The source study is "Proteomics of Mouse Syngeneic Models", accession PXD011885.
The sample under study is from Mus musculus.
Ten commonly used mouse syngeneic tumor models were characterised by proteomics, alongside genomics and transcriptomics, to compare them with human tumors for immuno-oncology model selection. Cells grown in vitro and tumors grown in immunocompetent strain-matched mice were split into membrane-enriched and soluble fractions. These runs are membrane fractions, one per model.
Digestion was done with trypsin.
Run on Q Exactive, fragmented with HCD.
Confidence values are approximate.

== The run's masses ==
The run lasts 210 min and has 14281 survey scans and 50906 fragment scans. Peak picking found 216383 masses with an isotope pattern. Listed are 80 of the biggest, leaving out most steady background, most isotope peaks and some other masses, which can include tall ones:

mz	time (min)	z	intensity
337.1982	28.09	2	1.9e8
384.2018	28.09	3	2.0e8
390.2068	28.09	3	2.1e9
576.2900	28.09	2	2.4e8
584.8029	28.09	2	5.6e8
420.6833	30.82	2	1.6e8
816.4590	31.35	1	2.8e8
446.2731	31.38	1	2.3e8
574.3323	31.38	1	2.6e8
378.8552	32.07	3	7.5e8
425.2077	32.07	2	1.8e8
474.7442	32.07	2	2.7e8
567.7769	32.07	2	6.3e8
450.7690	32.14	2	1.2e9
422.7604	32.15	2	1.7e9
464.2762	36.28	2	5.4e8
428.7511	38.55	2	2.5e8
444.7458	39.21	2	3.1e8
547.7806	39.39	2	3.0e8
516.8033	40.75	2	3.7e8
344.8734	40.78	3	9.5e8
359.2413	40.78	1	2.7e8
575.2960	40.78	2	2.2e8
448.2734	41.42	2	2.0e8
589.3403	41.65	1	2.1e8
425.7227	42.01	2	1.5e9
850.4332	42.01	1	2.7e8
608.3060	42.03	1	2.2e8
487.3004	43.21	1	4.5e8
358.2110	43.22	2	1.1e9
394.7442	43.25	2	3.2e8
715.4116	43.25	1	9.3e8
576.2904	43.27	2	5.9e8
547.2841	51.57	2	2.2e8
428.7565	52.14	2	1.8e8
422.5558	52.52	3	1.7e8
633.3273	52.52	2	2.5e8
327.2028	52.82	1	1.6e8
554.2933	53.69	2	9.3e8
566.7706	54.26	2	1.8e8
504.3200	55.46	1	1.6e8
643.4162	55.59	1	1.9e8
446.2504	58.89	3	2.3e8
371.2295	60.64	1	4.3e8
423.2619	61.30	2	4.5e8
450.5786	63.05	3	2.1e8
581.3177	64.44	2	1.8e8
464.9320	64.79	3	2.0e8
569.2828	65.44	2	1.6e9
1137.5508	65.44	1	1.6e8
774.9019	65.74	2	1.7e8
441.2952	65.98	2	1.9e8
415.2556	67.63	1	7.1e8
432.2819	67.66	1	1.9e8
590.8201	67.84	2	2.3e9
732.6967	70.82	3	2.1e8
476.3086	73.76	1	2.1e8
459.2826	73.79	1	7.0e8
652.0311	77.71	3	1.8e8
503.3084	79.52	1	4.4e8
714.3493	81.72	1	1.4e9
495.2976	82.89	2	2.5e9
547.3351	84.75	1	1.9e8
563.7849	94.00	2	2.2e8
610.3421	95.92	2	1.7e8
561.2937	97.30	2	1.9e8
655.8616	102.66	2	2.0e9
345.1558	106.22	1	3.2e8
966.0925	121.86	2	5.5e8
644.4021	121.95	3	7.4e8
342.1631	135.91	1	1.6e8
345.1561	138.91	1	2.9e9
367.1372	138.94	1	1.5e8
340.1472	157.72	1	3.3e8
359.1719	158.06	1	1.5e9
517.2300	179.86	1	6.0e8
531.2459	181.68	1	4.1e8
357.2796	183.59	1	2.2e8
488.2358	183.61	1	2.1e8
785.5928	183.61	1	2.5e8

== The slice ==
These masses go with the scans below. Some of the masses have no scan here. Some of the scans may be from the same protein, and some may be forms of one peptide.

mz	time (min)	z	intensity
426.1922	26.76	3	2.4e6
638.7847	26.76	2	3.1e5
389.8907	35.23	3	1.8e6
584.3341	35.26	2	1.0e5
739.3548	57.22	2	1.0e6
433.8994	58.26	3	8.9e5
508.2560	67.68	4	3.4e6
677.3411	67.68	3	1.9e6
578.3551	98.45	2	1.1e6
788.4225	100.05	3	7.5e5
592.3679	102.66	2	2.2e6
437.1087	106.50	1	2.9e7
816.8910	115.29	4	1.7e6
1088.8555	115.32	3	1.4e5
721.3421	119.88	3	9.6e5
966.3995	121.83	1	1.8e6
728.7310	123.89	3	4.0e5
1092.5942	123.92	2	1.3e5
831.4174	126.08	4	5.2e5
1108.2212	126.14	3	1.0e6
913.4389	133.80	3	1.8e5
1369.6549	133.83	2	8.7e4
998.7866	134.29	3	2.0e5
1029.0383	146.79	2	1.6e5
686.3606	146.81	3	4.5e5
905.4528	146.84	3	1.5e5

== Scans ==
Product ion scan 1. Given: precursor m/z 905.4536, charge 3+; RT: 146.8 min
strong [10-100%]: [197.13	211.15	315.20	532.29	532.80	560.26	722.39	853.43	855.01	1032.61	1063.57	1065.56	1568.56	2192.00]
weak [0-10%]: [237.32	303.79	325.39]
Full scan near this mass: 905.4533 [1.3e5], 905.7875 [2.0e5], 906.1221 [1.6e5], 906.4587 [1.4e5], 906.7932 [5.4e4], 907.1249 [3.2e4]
Fragment ions:
| m/z | ion |
|---|---|
| 315.20 | y3 +PAK |
| 722.39 | y6 +LYM |
| 853.43 | y7 +M |
| 1063.57 | y9 +PL |
| 532.29 | y9^2 |
| 560.26 | b5-H2O |
| 197.13 | internal PV |
| 211.15 | internal PL |
Proposed sequence: EMGFIIYGNEDSPVVPLMLYMPAK
Chance of being right: 60%
Next best: none
Protein: Serine palmitoyltransferase 2 (Sptlc2, P97363), if the peptide is right

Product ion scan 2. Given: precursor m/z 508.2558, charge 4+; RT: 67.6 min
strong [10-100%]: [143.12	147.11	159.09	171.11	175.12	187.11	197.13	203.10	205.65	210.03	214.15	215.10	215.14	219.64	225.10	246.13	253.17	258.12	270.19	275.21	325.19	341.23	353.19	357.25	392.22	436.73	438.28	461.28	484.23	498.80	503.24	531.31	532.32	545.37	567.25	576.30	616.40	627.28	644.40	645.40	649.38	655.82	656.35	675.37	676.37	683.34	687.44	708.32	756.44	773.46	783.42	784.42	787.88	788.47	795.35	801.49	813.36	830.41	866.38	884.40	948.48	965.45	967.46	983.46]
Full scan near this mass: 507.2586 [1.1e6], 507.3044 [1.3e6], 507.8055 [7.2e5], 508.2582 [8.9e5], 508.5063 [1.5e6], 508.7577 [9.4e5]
Fragment ions:
| m/z | ion |
|---|---|
| 147.11 | y1 +K |
| 275.21 | y2 +K |
| 461.28 | y4 +AD |
| 576.30 | y5 +D |
| 675.37 | y6 +V |
| 948.48 | y8 +C[Carbamidomethyl]L |
| 787.88 | y14^2 |
| 171.11 | b2 +VA |
| 983.46 | b9 |
| 187.11 | y3-NH3^2 |
| 965.45 | b9-H2O |
| 143.12 | a2 |
| 159.09 | imm. W |
Proposed sequence: VAWVSHDSTVC[Carbamidomethyl]LVDADKK
Chance of being right: 90%
Next best: none
Protein: Actin-related protein 2/3 complex subunit 1B (Arpc1b, Q9WV32)

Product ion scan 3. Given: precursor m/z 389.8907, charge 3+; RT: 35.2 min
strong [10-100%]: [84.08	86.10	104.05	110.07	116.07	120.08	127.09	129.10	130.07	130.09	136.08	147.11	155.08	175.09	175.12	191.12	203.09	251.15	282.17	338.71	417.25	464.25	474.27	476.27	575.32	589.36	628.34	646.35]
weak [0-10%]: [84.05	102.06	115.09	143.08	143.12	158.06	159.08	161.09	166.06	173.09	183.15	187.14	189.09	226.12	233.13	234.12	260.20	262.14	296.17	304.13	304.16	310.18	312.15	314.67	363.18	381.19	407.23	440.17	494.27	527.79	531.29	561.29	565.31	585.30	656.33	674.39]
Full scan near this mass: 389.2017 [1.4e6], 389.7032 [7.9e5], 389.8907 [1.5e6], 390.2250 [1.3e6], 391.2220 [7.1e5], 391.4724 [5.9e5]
Fragment ions:
| m/z | ion |
|---|---|
| 147.11 | y1 +K |
| 310.18 | y2 +Y |
| 407.23 | y3 +P |
| 464.25 | y4 +G |
| 674.39 | y6 +PL |
| 527.79 | y9^2 +HKD |
| 251.15 | b2 +IH |
| 494.27 | b4 +KD |
| 296.17 | b5^2 +P |
| 129.10 | y1-H2O |
| 130.09 | y1-NH3 |
| 381.19 | internal HKD |
| 84.08 | imm. K-NH3 |
| 86.10 | imm. L/I |
| 110.07 | imm. H |
| 136.08 | imm. Y |
Proposed sequence: IHKDPLGPYK
Chance of being right: 99%
Next best: none
Protein: CD48 antigen (Cd48, P18181)

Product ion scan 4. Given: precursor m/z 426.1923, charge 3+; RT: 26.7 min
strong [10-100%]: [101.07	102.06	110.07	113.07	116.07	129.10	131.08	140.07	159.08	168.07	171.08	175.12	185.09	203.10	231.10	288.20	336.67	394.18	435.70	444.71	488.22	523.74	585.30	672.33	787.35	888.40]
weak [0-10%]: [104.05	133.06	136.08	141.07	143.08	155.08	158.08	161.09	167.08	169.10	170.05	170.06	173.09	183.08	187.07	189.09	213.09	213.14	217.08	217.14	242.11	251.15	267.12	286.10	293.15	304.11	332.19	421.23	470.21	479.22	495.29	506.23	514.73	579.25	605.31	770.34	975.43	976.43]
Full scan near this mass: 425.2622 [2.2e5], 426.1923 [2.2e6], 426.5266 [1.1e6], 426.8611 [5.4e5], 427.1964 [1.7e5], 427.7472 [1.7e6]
Fragment ions:
| m/z | ion |
|---|---|
| 175.12 | y1 +R |
| 288.20 | y2 +L |
| 213.14 | y3^2 +H |
| 585.30 | y4 +C[Carbamidomethyl] |
| 293.15 | y4^2 |
| 672.33 | y5 +S |
| 336.67 | y5^2 |
| 787.35 | y6 +D |
| 394.18 | y6^2 |
| 888.40 | y7 +T |
| 444.71 | y7^2 |
| 975.43 | y8 +S |
| 488.22 | y8^2 |
| 523.74 | y9^2 +A |
| 231.10 | b2 +TE |
| 435.70 | y7-H2O^2 |
| 479.22 | y8-H2O^2 |
| 514.73 | y9-H2O^2 |
| 579.25 | y10-H2O^2 |
| 213.09 | b2-H2O |
| 203.10 | a2 |
| 131.08 | internal AS-CO |
| 141.07 | internal AS-H2O |
| 159.08 | internal AS |
| 161.09 | internal ST-CO |
| 171.08 | internal ST-H2O |
| 189.09 | internal ST |
| 217.08 | internal TD |
| 251.15 | internal HL |
| 286.10 | internal STD-H2O |
| 304.11 | internal STD |
| 102.06 | imm. E |
| 110.07 | imm. H |
| 976.43 | y8 iso1 |
Proposed sequence: TEASTDSC[Carbamidomethyl]HLR
Chance of being right: 99%
Next best: none
Protein: CD48 antigen (Cd48, P18181)

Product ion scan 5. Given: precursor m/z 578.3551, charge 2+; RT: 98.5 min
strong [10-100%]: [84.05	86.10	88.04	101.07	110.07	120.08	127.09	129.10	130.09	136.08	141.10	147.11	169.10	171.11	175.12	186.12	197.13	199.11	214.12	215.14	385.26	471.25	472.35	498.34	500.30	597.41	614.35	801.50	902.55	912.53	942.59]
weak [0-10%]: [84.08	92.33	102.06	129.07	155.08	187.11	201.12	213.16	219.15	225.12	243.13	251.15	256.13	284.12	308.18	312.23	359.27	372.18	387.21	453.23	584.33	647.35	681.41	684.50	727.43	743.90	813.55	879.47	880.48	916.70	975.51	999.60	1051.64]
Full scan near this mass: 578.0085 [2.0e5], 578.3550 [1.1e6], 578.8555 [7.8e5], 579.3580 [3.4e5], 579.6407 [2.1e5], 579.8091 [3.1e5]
Fragment ions:
| m/z | ion |
|---|---|
| 147.11 | y1 +K |
| 359.27 | y3 +VL |
| 472.35 | y4 +I |
| 684.50 | y6 +LV |
| 813.55 | y7 +E |
| 942.59 | y8 +E |
| 214.12 | b2 +NV |
| 129.10 | y1-H2O |
| 130.09 | y1-NH3 |
| 186.12 | a2 |
| 312.23 | internal VIV |
| 372.18 | internal EEL |
| 471.25 | internal VEEL |
| 84.05 | imm. E-H2O |
| 84.08 | imm. K-NH3 |
| 86.10 | imm. L/I |
| 102.06 | imm. E |
Proposed sequence: NVEELVIVLK
Chance of being right: 90%
Next best: none
Protein: Coatomer subunit beta (Copb1, Q9JIF7)

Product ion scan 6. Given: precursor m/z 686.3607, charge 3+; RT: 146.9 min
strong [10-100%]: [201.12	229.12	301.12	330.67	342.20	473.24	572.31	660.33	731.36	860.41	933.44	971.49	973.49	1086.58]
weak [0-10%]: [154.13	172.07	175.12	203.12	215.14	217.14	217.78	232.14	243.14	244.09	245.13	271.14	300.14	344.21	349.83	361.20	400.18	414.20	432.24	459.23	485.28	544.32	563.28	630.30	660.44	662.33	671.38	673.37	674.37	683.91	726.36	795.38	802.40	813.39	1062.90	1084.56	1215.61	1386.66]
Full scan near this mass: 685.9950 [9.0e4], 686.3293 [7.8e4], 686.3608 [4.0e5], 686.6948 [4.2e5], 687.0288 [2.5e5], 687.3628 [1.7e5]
Fragment ions:
| m/z | ion |
|---|---|
| 175.12 | y1 +R |
| 361.20 | y2 +W |
| 432.24 | y3 +A |
| 563.28 | y4 +M |
| 660.33 | y5 +P |
| 330.67 | y5^2 |
| 731.36 | y6 +A |
| 860.41 | y7 +E |
| 973.49 | y8 +I |
| 1086.58 | y9 +I |
| 1215.61 | y10 +E |
| 1386.66 | y12 +GN |
| 229.12 | b2 +DI |
| 342.20 | b3 +L |
| 473.24 | b4 +M |
| 572.31 | b5 +V |
| 671.38 | b6 +V |
| 971.49 | b9 +GNE |
| 1084.56 | b10 +I |
| 201.12 | a2 |
| 544.32 | a5 |
| 172.07 | internal GN |
| 215.14 | internal EI-CO |
| 217.14 | internal LM-CO |
| 243.14 | internal EI |
| 244.09 | internal NE |
| 245.13 | internal LM |
| 271.14 | internal VGN |
| 300.14 | internal APM |
| 301.12 | internal GNE |
| 400.18 | internal VGNE |
| 414.20 | internal GNEI |
Proposed sequence: DILMVVGNEIIEAPMAWR
Chance of being right: 99%
Next best: none
Protein: Glycine amidinotransferase, mitochondrial (Gatm, Q9D964)

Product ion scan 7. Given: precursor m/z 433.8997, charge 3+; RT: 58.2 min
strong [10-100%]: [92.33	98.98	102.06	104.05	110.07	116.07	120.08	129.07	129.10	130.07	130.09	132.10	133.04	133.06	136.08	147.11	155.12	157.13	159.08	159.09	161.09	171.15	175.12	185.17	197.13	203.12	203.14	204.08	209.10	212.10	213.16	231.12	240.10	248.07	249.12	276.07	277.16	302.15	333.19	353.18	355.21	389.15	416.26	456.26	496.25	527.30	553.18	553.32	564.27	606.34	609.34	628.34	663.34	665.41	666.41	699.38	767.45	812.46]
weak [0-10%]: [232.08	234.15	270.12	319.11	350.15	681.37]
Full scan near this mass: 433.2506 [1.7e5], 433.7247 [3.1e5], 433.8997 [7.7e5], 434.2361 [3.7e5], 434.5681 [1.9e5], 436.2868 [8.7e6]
Fragment ions:
| m/z | ion |
|---|---|
| 147.11 | y1 +K |
| 355.21 | y3 +HA |
| 456.26 | y4 +T |
| 527.30 | y5 +A |
| 628.34 | y6 +T |
| 699.38 | y7 +A |
| 812.46 | y8 +L |
| 276.07 | b2 +DC[Carbamidomethyl] |
| 389.15 | b3 +L |
| 129.10 | y1-H2O |
| 130.09 | y1-NH3 |
| 681.37 | y7-H2O |
| 248.07 | a2 |
| 110.07 | imm. H |
| 133.04 | imm. C(cam) |
Proposed sequence: DC[Carbamidomethyl]LVLATATHAK
Chance of being right: 99%
Next best: none
Protein: Gem-associated protein 5 (Gemin5, Q8BX17)

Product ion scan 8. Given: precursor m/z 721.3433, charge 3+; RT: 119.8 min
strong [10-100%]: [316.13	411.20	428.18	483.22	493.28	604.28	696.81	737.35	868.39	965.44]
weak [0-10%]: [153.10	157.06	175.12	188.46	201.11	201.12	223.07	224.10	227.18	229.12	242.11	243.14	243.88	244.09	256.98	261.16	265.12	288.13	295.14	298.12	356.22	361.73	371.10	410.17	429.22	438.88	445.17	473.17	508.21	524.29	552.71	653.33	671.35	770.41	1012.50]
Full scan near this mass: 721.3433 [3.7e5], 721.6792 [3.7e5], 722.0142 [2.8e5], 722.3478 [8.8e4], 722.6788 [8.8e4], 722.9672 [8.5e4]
Fragment ions:
| m/z | ion |
|---|---|
| 493.28 | y4 |
| 737.35 | y6 +ED |
| 868.39 | y7 +M |
| 965.44 | y8 +P |
| 483.22 | y8^2 |
| 696.81 | y13^2 |
| 316.13 | b2 +EW |
| 429.22 | b3 +L |
| 671.35 | b5 +IE |
| 770.41 | b6 +V |
| 201.12 | y2-NH3 |
| 298.12 | b2-H2O |
| 411.20 | b3-H2O |
| 524.29 | b4-H2O |
| 653.33 | b5-H2O |
| 288.13 | a2 |
| 224.10 | internal PGS-H2O |
| 227.18 | internal LI |
| 229.12 | internal EV |
| 242.11 | internal PGS |
| 243.14 | internal IE |
| 244.09 | internal DQ |
| 356.22 | internal LIE |
| 428.18 | internal PGSAD |
| 473.17 | internal DPME |
Proposed sequence: EWLIEVPGSADPMEDQFAK
Chance of being right: 90%
Next best: none
Protein: Ribosome biogenesis regulatory protein homolog (Rrs1, Q9CYH6)

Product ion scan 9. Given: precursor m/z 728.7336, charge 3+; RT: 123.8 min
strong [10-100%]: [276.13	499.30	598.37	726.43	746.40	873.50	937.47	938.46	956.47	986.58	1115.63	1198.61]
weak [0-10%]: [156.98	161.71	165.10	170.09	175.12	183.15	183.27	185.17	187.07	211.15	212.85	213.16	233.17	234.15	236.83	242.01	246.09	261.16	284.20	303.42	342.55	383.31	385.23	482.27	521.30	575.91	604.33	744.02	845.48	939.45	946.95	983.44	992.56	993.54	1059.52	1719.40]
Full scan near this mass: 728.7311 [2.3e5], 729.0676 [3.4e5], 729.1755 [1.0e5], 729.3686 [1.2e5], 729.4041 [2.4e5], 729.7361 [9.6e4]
Fragment ions:
| m/z | ion |
|---|---|
| 175.12 | y1 +R |
| 499.30 | y4 +PNL |
| 598.37 | y5 +V |
| 726.43 | y6 +Q |
| 873.50 | y7 +F |
| 986.58 | y8 +I |
| 1115.63 | y9 +E |
| 213.16 | b2 +VL |
| 284.20 | b3 +A |
| 956.47 | b10 |
| 1198.61 | b12 +IE |
| 482.27 | y4-NH3 |
| 938.46 | b10-H2O |
| 939.45 | b10-NH3 |
| 185.17 | a2 |
| 276.13 | internal FQ |
Proposed sequence: VLALGNEDGSIEIFQVPNLR
Chance of being right: 99%
Next best: none
Protein: Gem-associated protein 5 (Gemin5, Q8BX17)

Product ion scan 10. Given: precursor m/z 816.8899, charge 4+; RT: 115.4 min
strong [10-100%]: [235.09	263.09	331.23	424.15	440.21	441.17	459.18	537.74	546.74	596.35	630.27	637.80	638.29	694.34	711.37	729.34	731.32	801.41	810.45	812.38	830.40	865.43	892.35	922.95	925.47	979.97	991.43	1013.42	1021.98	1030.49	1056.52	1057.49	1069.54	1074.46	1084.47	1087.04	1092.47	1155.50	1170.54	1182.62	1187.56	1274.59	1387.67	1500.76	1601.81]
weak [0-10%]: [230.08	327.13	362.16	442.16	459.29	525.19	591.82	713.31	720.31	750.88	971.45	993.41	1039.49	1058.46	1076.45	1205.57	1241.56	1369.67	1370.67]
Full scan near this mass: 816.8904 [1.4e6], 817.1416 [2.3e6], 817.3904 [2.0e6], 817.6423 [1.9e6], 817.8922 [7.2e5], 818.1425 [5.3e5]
Fragment ions:
| m/z | ion |
|---|---|
| 331.23 | y3 +IAK |
| 459.29 | y4 +Q |
| 596.35 | y5 +H |
| 711.37 | y6 +D |
| 810.45 | y7 +V |
| 925.47 | y8 +D |
| 1056.52 | y9 +M |
| 1187.56 | y10 +M |
| 1274.59 | y11 +S |
| 637.80 | y11^2 |
| 1387.67 | y12 +L |
| 694.34 | y12^2 |
| 1500.76 | y13 +I |
| 750.88 | y13^2 |
| 1601.81 | y14 +T |
| 801.41 | y14^2 |
| 865.43 | y16^2 +GA |
| 922.95 | y17^2 +D |
| 979.97 | y18^2 +N |
| 1030.49 | y19^2 +T |
| 1087.04 | y20^2 +I |
| 263.09 | b2 +MM |
| 362.16 | b3 +V |
| 720.31 | b6 +DKD |
| 892.35 | b8 +GD |
| 991.43 | b9 +V |
| 1092.47 | b10 +T |
| 546.74 | b10^2 |
| 1205.57 | b11 +I |
| 1039.49 | b20^2 |
| 1170.54 | b22^2 +MM |
| 1369.67 | y12-H2O |
| 971.45 | y18-NH3^2 |
| 1021.98 | y19-NH3^2 |
| 1074.46 | b10-H2O |
| 537.74 | b10-H2O^2 |
| 235.09 | a2 |
| 812.38 | prec-H2O^4 |
| 230.08 | internal ND |
| 1370.67 | y12-H2O iso1 |
Proposed sequence: MMVDKDGDVTITNDGATILSMMDVDHQIAK
Chance of being right: 99%
Next best: none
Protein: T-complex protein 1 subunit epsilon (Cct5, P80316)

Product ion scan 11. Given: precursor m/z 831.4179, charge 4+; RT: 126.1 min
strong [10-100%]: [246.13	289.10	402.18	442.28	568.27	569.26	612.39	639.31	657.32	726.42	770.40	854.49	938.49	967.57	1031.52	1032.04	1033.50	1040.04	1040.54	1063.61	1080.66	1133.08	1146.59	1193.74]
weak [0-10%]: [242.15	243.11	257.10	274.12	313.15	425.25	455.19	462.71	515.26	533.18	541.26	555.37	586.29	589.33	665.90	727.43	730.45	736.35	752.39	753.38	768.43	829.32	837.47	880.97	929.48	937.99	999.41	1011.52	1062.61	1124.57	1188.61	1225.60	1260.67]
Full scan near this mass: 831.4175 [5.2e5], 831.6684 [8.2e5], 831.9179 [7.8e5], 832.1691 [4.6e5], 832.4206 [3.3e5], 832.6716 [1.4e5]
Fragment ions:
| m/z | ion |
|---|---|
| 442.28 | y4 |
| 555.37 | y5 +L |
| 612.39 | y6 +G |
| 726.42 | y7 +N |
| 854.49 | y8 +Q |
| 967.57 | y9 +L |
| 1080.66 | y10 +L |
| 1193.74 | y11 +L |
| 665.90 | y12^2 +H |
| 937.99 | y17^2 |
| 1011.52 | y18^2 +F |
| 1040.04 | y19^2 +G |
| 1133.08 | y20^2 +W |
| 1031.52 | y28^3 |
| 586.29 | b6 |
| 657.32 | b7 +A |
| 770.40 | b8 +I |
| 425.25 | y4-NH3 |
| 837.47 | y8-NH3 |
| 1063.61 | y10-NH3 |
| 929.48 | y17-NH3^2 |
| 1124.57 | y20-NH3^2 |
| 1188.61 | y21-NH3^2 |
| 455.19 | b5-H2O |
| 568.27 | b6-H2O |
| 569.26 | b6-NH3 |
| 639.31 | b7-H2O |
| 752.39 | b8-H2O |
| 753.38 | b8-NH3 |
| 242.15 | internal LQ |
| 243.11 | internal QN |
| 246.13 | internal IC[Carbamidomethyl]-CO |
| 274.12 | internal IC[Carbamidomethyl] |
| 289.10 | internal C[Carbamidomethyl]Q |
| 402.18 | internal IC[Carbamidomethyl]Q |
| 1040.54 | y19^2 iso1 |
Proposed sequence: ETGANLAIC[Carbamidomethyl]QWGFDDEANHLLLQNGLPAVR
Chance of being right: 99%
Next best: none
Protein: T-complex protein 1 subunit epsilon (Cct5, P80316)

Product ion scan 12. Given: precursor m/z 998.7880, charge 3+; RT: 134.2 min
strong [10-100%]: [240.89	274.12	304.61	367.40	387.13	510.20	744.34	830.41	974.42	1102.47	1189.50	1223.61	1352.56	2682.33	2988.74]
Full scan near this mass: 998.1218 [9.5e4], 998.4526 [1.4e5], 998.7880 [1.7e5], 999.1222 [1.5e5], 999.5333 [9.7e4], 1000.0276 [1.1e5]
Fragment ions:
| m/z | ion |
|---|---|
| 744.34 | y5 |
| 974.42 | y7 +DD |
| 1102.47 | y9 +GA |
| 1189.50 | y10 +S |
| 1352.56 | y11 +Y |
| 830.41 | b7 |
| 274.12 | internal LC[Carbamidomethyl] |
| 387.13 | internal PEC[Carbamidomethyl] |
Proposed sequence: LLC[Carbamidomethyl]VAWSPVDPEC[Carbamidomethyl]IYSGADDFC[Carbamidomethyl]VYR at M+2
Chance of being right: 90%
Next best: none
Protein: Gem-associated protein 5 (Gemin5, Q8BX17)

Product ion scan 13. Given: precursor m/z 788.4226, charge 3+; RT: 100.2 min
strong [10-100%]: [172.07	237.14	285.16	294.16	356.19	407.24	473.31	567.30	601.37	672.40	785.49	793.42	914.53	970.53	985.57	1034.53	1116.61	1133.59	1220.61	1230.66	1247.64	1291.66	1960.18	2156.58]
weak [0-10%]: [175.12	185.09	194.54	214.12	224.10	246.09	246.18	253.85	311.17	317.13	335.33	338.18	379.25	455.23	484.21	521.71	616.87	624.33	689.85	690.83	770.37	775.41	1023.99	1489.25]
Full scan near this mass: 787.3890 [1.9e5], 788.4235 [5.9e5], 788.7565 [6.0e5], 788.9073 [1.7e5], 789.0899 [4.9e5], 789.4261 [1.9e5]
Fragment ions:
| m/z | ion |
|---|---|
| 246.18 | y2 +VK |
| 473.31 | y4 +QV |
| 601.37 | y5 +Q |
| 672.40 | y6 +A |
| 785.49 | y7 +L |
| 914.53 | y8 +E |
| 985.57 | y9 +A |
| 1116.61 | y10 +M |
| 1230.66 | y11 +N |
| 237.14 | b2 +VH |
| 294.16 | b3 +G |
| 407.24 | b4 +L |
| 793.42 | b8 |
| 1034.53 | b11 +PSG |
| 1133.59 | b12 +V |
| 567.30 | b12^2 |
| 1247.64 | b13 +N |
| 624.33 | b13^2 |
| 689.85 | b14^2 +M |
| 775.41 | b8-H2O |
| 379.25 | a4 |
| 185.09 | internal SP |
| 214.12 | internal VN |
| 246.09 | internal NM |
| 317.13 | internal NMA |
| 356.19 | internal QQV |
| 455.23 | internal PSGVN |
Proposed sequence: VHGLPTTSPSGVNMAELAQQVVK
Chance of being right: 99%
Next best: none
Protein: Transcription factor EB (Tfeb, Q9R210)

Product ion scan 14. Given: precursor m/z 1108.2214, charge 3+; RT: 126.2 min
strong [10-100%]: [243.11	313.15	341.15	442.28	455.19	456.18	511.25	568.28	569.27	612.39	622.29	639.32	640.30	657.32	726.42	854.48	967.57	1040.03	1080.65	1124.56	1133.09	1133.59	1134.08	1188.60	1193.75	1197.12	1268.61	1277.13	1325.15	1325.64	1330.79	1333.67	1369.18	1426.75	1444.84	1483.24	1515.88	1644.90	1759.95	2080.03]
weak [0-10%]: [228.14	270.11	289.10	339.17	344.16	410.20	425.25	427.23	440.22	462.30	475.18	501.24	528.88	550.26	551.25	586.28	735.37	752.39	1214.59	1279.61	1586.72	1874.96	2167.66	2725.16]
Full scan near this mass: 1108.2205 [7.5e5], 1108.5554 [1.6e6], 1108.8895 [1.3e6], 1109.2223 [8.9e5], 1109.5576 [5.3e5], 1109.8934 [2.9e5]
Same neutral mass as scan 11, in a different charge state and at about the same time. Shared peaks include that scan's y6, y7, y8, y9, y10, y11, y19^2 and y20^2.
Fragment ions:
| m/z | ion |
|---|---|
| 442.28 | y4 |
| 612.39 | y6 +GL |
| 726.42 | y7 +N |
| 854.48 | y8 +Q |
| 967.57 | y9 +L |
| 1080.65 | y10 +L |
| 1193.75 | y11 +L |
| 1330.79 | y12 +H |
| 1444.84 | y13 +N |
| 1515.88 | y14 +A |
| 1644.90 | y15 +E |
| 1759.95 | y16 +D |
| 1874.96 | y17 +D |
| 1040.03 | y19^2 +GF |
| 1133.09 | y20^2 +W |
| 1197.12 | y21^2 +Q |
| 1277.13 | y22^2 +C[Carbamidomethyl] |
| 1333.67 | y23^2 +I |
| 1369.18 | y24^2 +A |
| 586.28 | b6 |
| 657.32 | b7 +A |
| 425.25 | y4-NH3 |
| 1124.56 | y20-NH3^2 |
| 1188.60 | y21-NH3^2 |
| 1268.61 | y22-NH3^2 |
| 1325.15 | y23-NH3^2 |
| 270.11 | b3-H2O |
| 341.15 | b4-H2O |
| 455.19 | b5-H2O |
| 456.18 | b5-NH3 |
| 568.28 | b6-H2O |
| 569.27 | b6-NH3 |
| 639.32 | b7-H2O |
| 640.30 | b7-NH3 |
| 752.39 | b8-H2O |
| 228.14 | internal NL |
| 243.11 | internal QN |
| 289.10 | internal C[Carbamidomethyl]Q |
| 344.16 | internal TGAN |
| 475.18 | internal C[Carbamidomethyl]QW |
| 1133.59 | y20^2 iso1 |
Proposed sequence: ETGANLAIC[Carbamidomethyl]QWGFDDEANHLLLQNGLPAVR
Chance of being right: 99%
Next best: none
Protein: T-complex protein 1 subunit epsilon (Cct5, P80316)

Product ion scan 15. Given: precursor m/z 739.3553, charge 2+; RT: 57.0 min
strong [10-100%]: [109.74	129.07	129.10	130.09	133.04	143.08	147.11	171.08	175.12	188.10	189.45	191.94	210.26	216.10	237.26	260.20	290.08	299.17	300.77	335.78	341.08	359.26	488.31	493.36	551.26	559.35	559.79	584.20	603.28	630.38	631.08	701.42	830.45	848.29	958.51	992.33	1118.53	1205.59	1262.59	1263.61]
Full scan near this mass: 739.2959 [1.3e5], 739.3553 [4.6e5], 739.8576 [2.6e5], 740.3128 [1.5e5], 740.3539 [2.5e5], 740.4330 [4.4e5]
Fragment ions:
| m/z | ion |
|---|---|
| 147.11 | y1 +K |
| 260.20 | y2 +L |
| 359.26 | y3 +V |
| 488.31 | y4 +E |
| 559.35 | y5 +A |
| 630.38 | y6 +A |
| 701.42 | y7 +A |
| 830.45 | y8 +E |
| 958.51 | y9 +Q |
| 559.79 | y10^2 +C[Carbamidomethyl] |
| 1205.59 | y11 +S |
| 1262.59 | y12 +G |
| 216.10 | b2 +NT |
| 129.10 | y1-H2O |
| 130.09 | y1-NH3 |
| 551.26 | y10-NH3^2 |
| 188.10 | a2 |
| 143.08 | internal AA |
| 133.04 | imm. C(cam) |
Proposed sequence: NTGSC[Carbamidomethyl]QEAAAEVLK
Chance of being right: 99%
Next best: none
Protein: Serine palmitoyltransferase 2 (Sptlc2, P97363)

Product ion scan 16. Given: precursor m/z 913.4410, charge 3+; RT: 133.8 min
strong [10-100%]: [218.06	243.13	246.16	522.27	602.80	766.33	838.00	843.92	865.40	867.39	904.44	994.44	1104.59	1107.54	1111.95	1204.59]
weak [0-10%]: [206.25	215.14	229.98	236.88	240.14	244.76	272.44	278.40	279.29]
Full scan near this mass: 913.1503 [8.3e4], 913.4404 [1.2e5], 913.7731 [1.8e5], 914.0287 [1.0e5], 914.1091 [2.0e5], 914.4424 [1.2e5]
Fragment ions:
| m/z | ion |
|---|---|
| 246.16 | y2 +AR |
| 522.27 | y4 +FE |
| 766.33 | y6 +ED |
| 865.40 | y7 +V |
| 994.44 | y8 +E |
| 1107.54 | y9 +I |
| 1204.59 | y10 +P |
| 602.80 | y10^2 |
| 243.13 | b2 +LE |
| 215.14 | a2 |
Proposed sequence: LEETLDFSEVELEPIEVEDFEAR
Chance of being right: 90%
Next best: none
Protein: E3 ubiquitin-protein ligase AMFR (Amfr, Q9R049)

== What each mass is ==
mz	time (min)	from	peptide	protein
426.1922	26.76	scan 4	TEASTDSC[Carbamidomethyl]HLR	Cd48
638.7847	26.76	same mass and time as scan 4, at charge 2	TEASTDSC[Carbamidomethyl]HLR	Cd48
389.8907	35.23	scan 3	IHKDPLGPYK	Cd48
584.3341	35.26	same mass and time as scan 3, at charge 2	IHKDPLGPYK	Cd48
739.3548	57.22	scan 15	NTGSC[Carbamidomethyl]QEAAAEVLK	Sptlc2
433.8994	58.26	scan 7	DC[Carbamidomethyl]LVLATATHAK	Gemin5
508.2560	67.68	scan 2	VAWVSHDSTVC[Carbamidomethyl]LVDADKK	Arpc1b
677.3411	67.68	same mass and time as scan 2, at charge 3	VAWVSHDSTVC[Carbamidomethyl]LVDADKK	Arpc1b
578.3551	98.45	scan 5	NVEELVIVLK	Copb1
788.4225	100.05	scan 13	VHGLPTTSPSGVNMAELAQQVVK	Tfeb
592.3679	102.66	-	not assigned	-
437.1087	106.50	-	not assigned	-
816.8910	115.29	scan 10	MMVDKDGDVTITNDGATILSMMDVDHQIAK	Cct5
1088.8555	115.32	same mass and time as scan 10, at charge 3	MMVDKDGDVTITNDGATILSMMDVDHQIAK	Cct5
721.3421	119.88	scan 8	EWLIEVPGSADPMEDQFAK	Rrs1
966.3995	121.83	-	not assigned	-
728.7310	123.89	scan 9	VLALGNEDGSIEIFQVPNLR	Gemin5
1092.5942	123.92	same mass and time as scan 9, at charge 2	VLALGNEDGSIEIFQVPNLR	Gemin5
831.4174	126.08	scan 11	ETGANLAIC[Carbamidomethyl]QWGFDDEANHLLLQNGLPAVR	Cct5
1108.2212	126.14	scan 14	ETGANLAIC[Carbamidomethyl]QWGFDDEANHLLLQNGLPAVR	Cct5
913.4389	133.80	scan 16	LEETLDFSEVELEPIEVEDFEAR	Amfr
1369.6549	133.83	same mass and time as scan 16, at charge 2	LEETLDFSEVELEPIEVEDFEAR	Amfr
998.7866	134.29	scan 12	LLC[Carbamidomethyl]VAWSPVDPEC[Carbamidomethyl]IYSGADDFC[Carbamidomethyl]VYR at M+2	Gemin5
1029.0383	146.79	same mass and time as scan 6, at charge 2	DILMVVGNEIIEAPMAWR	Gatm
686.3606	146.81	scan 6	DILMVVGNEIIEAPMAWR	Gatm
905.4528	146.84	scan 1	EMGFIIYGNEDSPVVPLMLYMPAK (uncertain)	Sptlc2, if the peptide is right

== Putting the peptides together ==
- Scans 3 and 4: 2 peptides of CD48 antigen (Cd48, P18181). These scans cover residues 43-52 and 138-148 of its 240 residues.
- Scans 7, 9 and 12: 3 peptides of Gem-associated protein 5 (Gemin5, Q8BX17). These scans cover residues 550-569, 685-709 and 864-875 of its 1502 residues.
- Scans 10, 11 and 14: 2 peptides of T-complex protein 1 subunit epsilon (Cct5, P80316). These scans cover residues 60-89 and 294-323 of its 541 residues.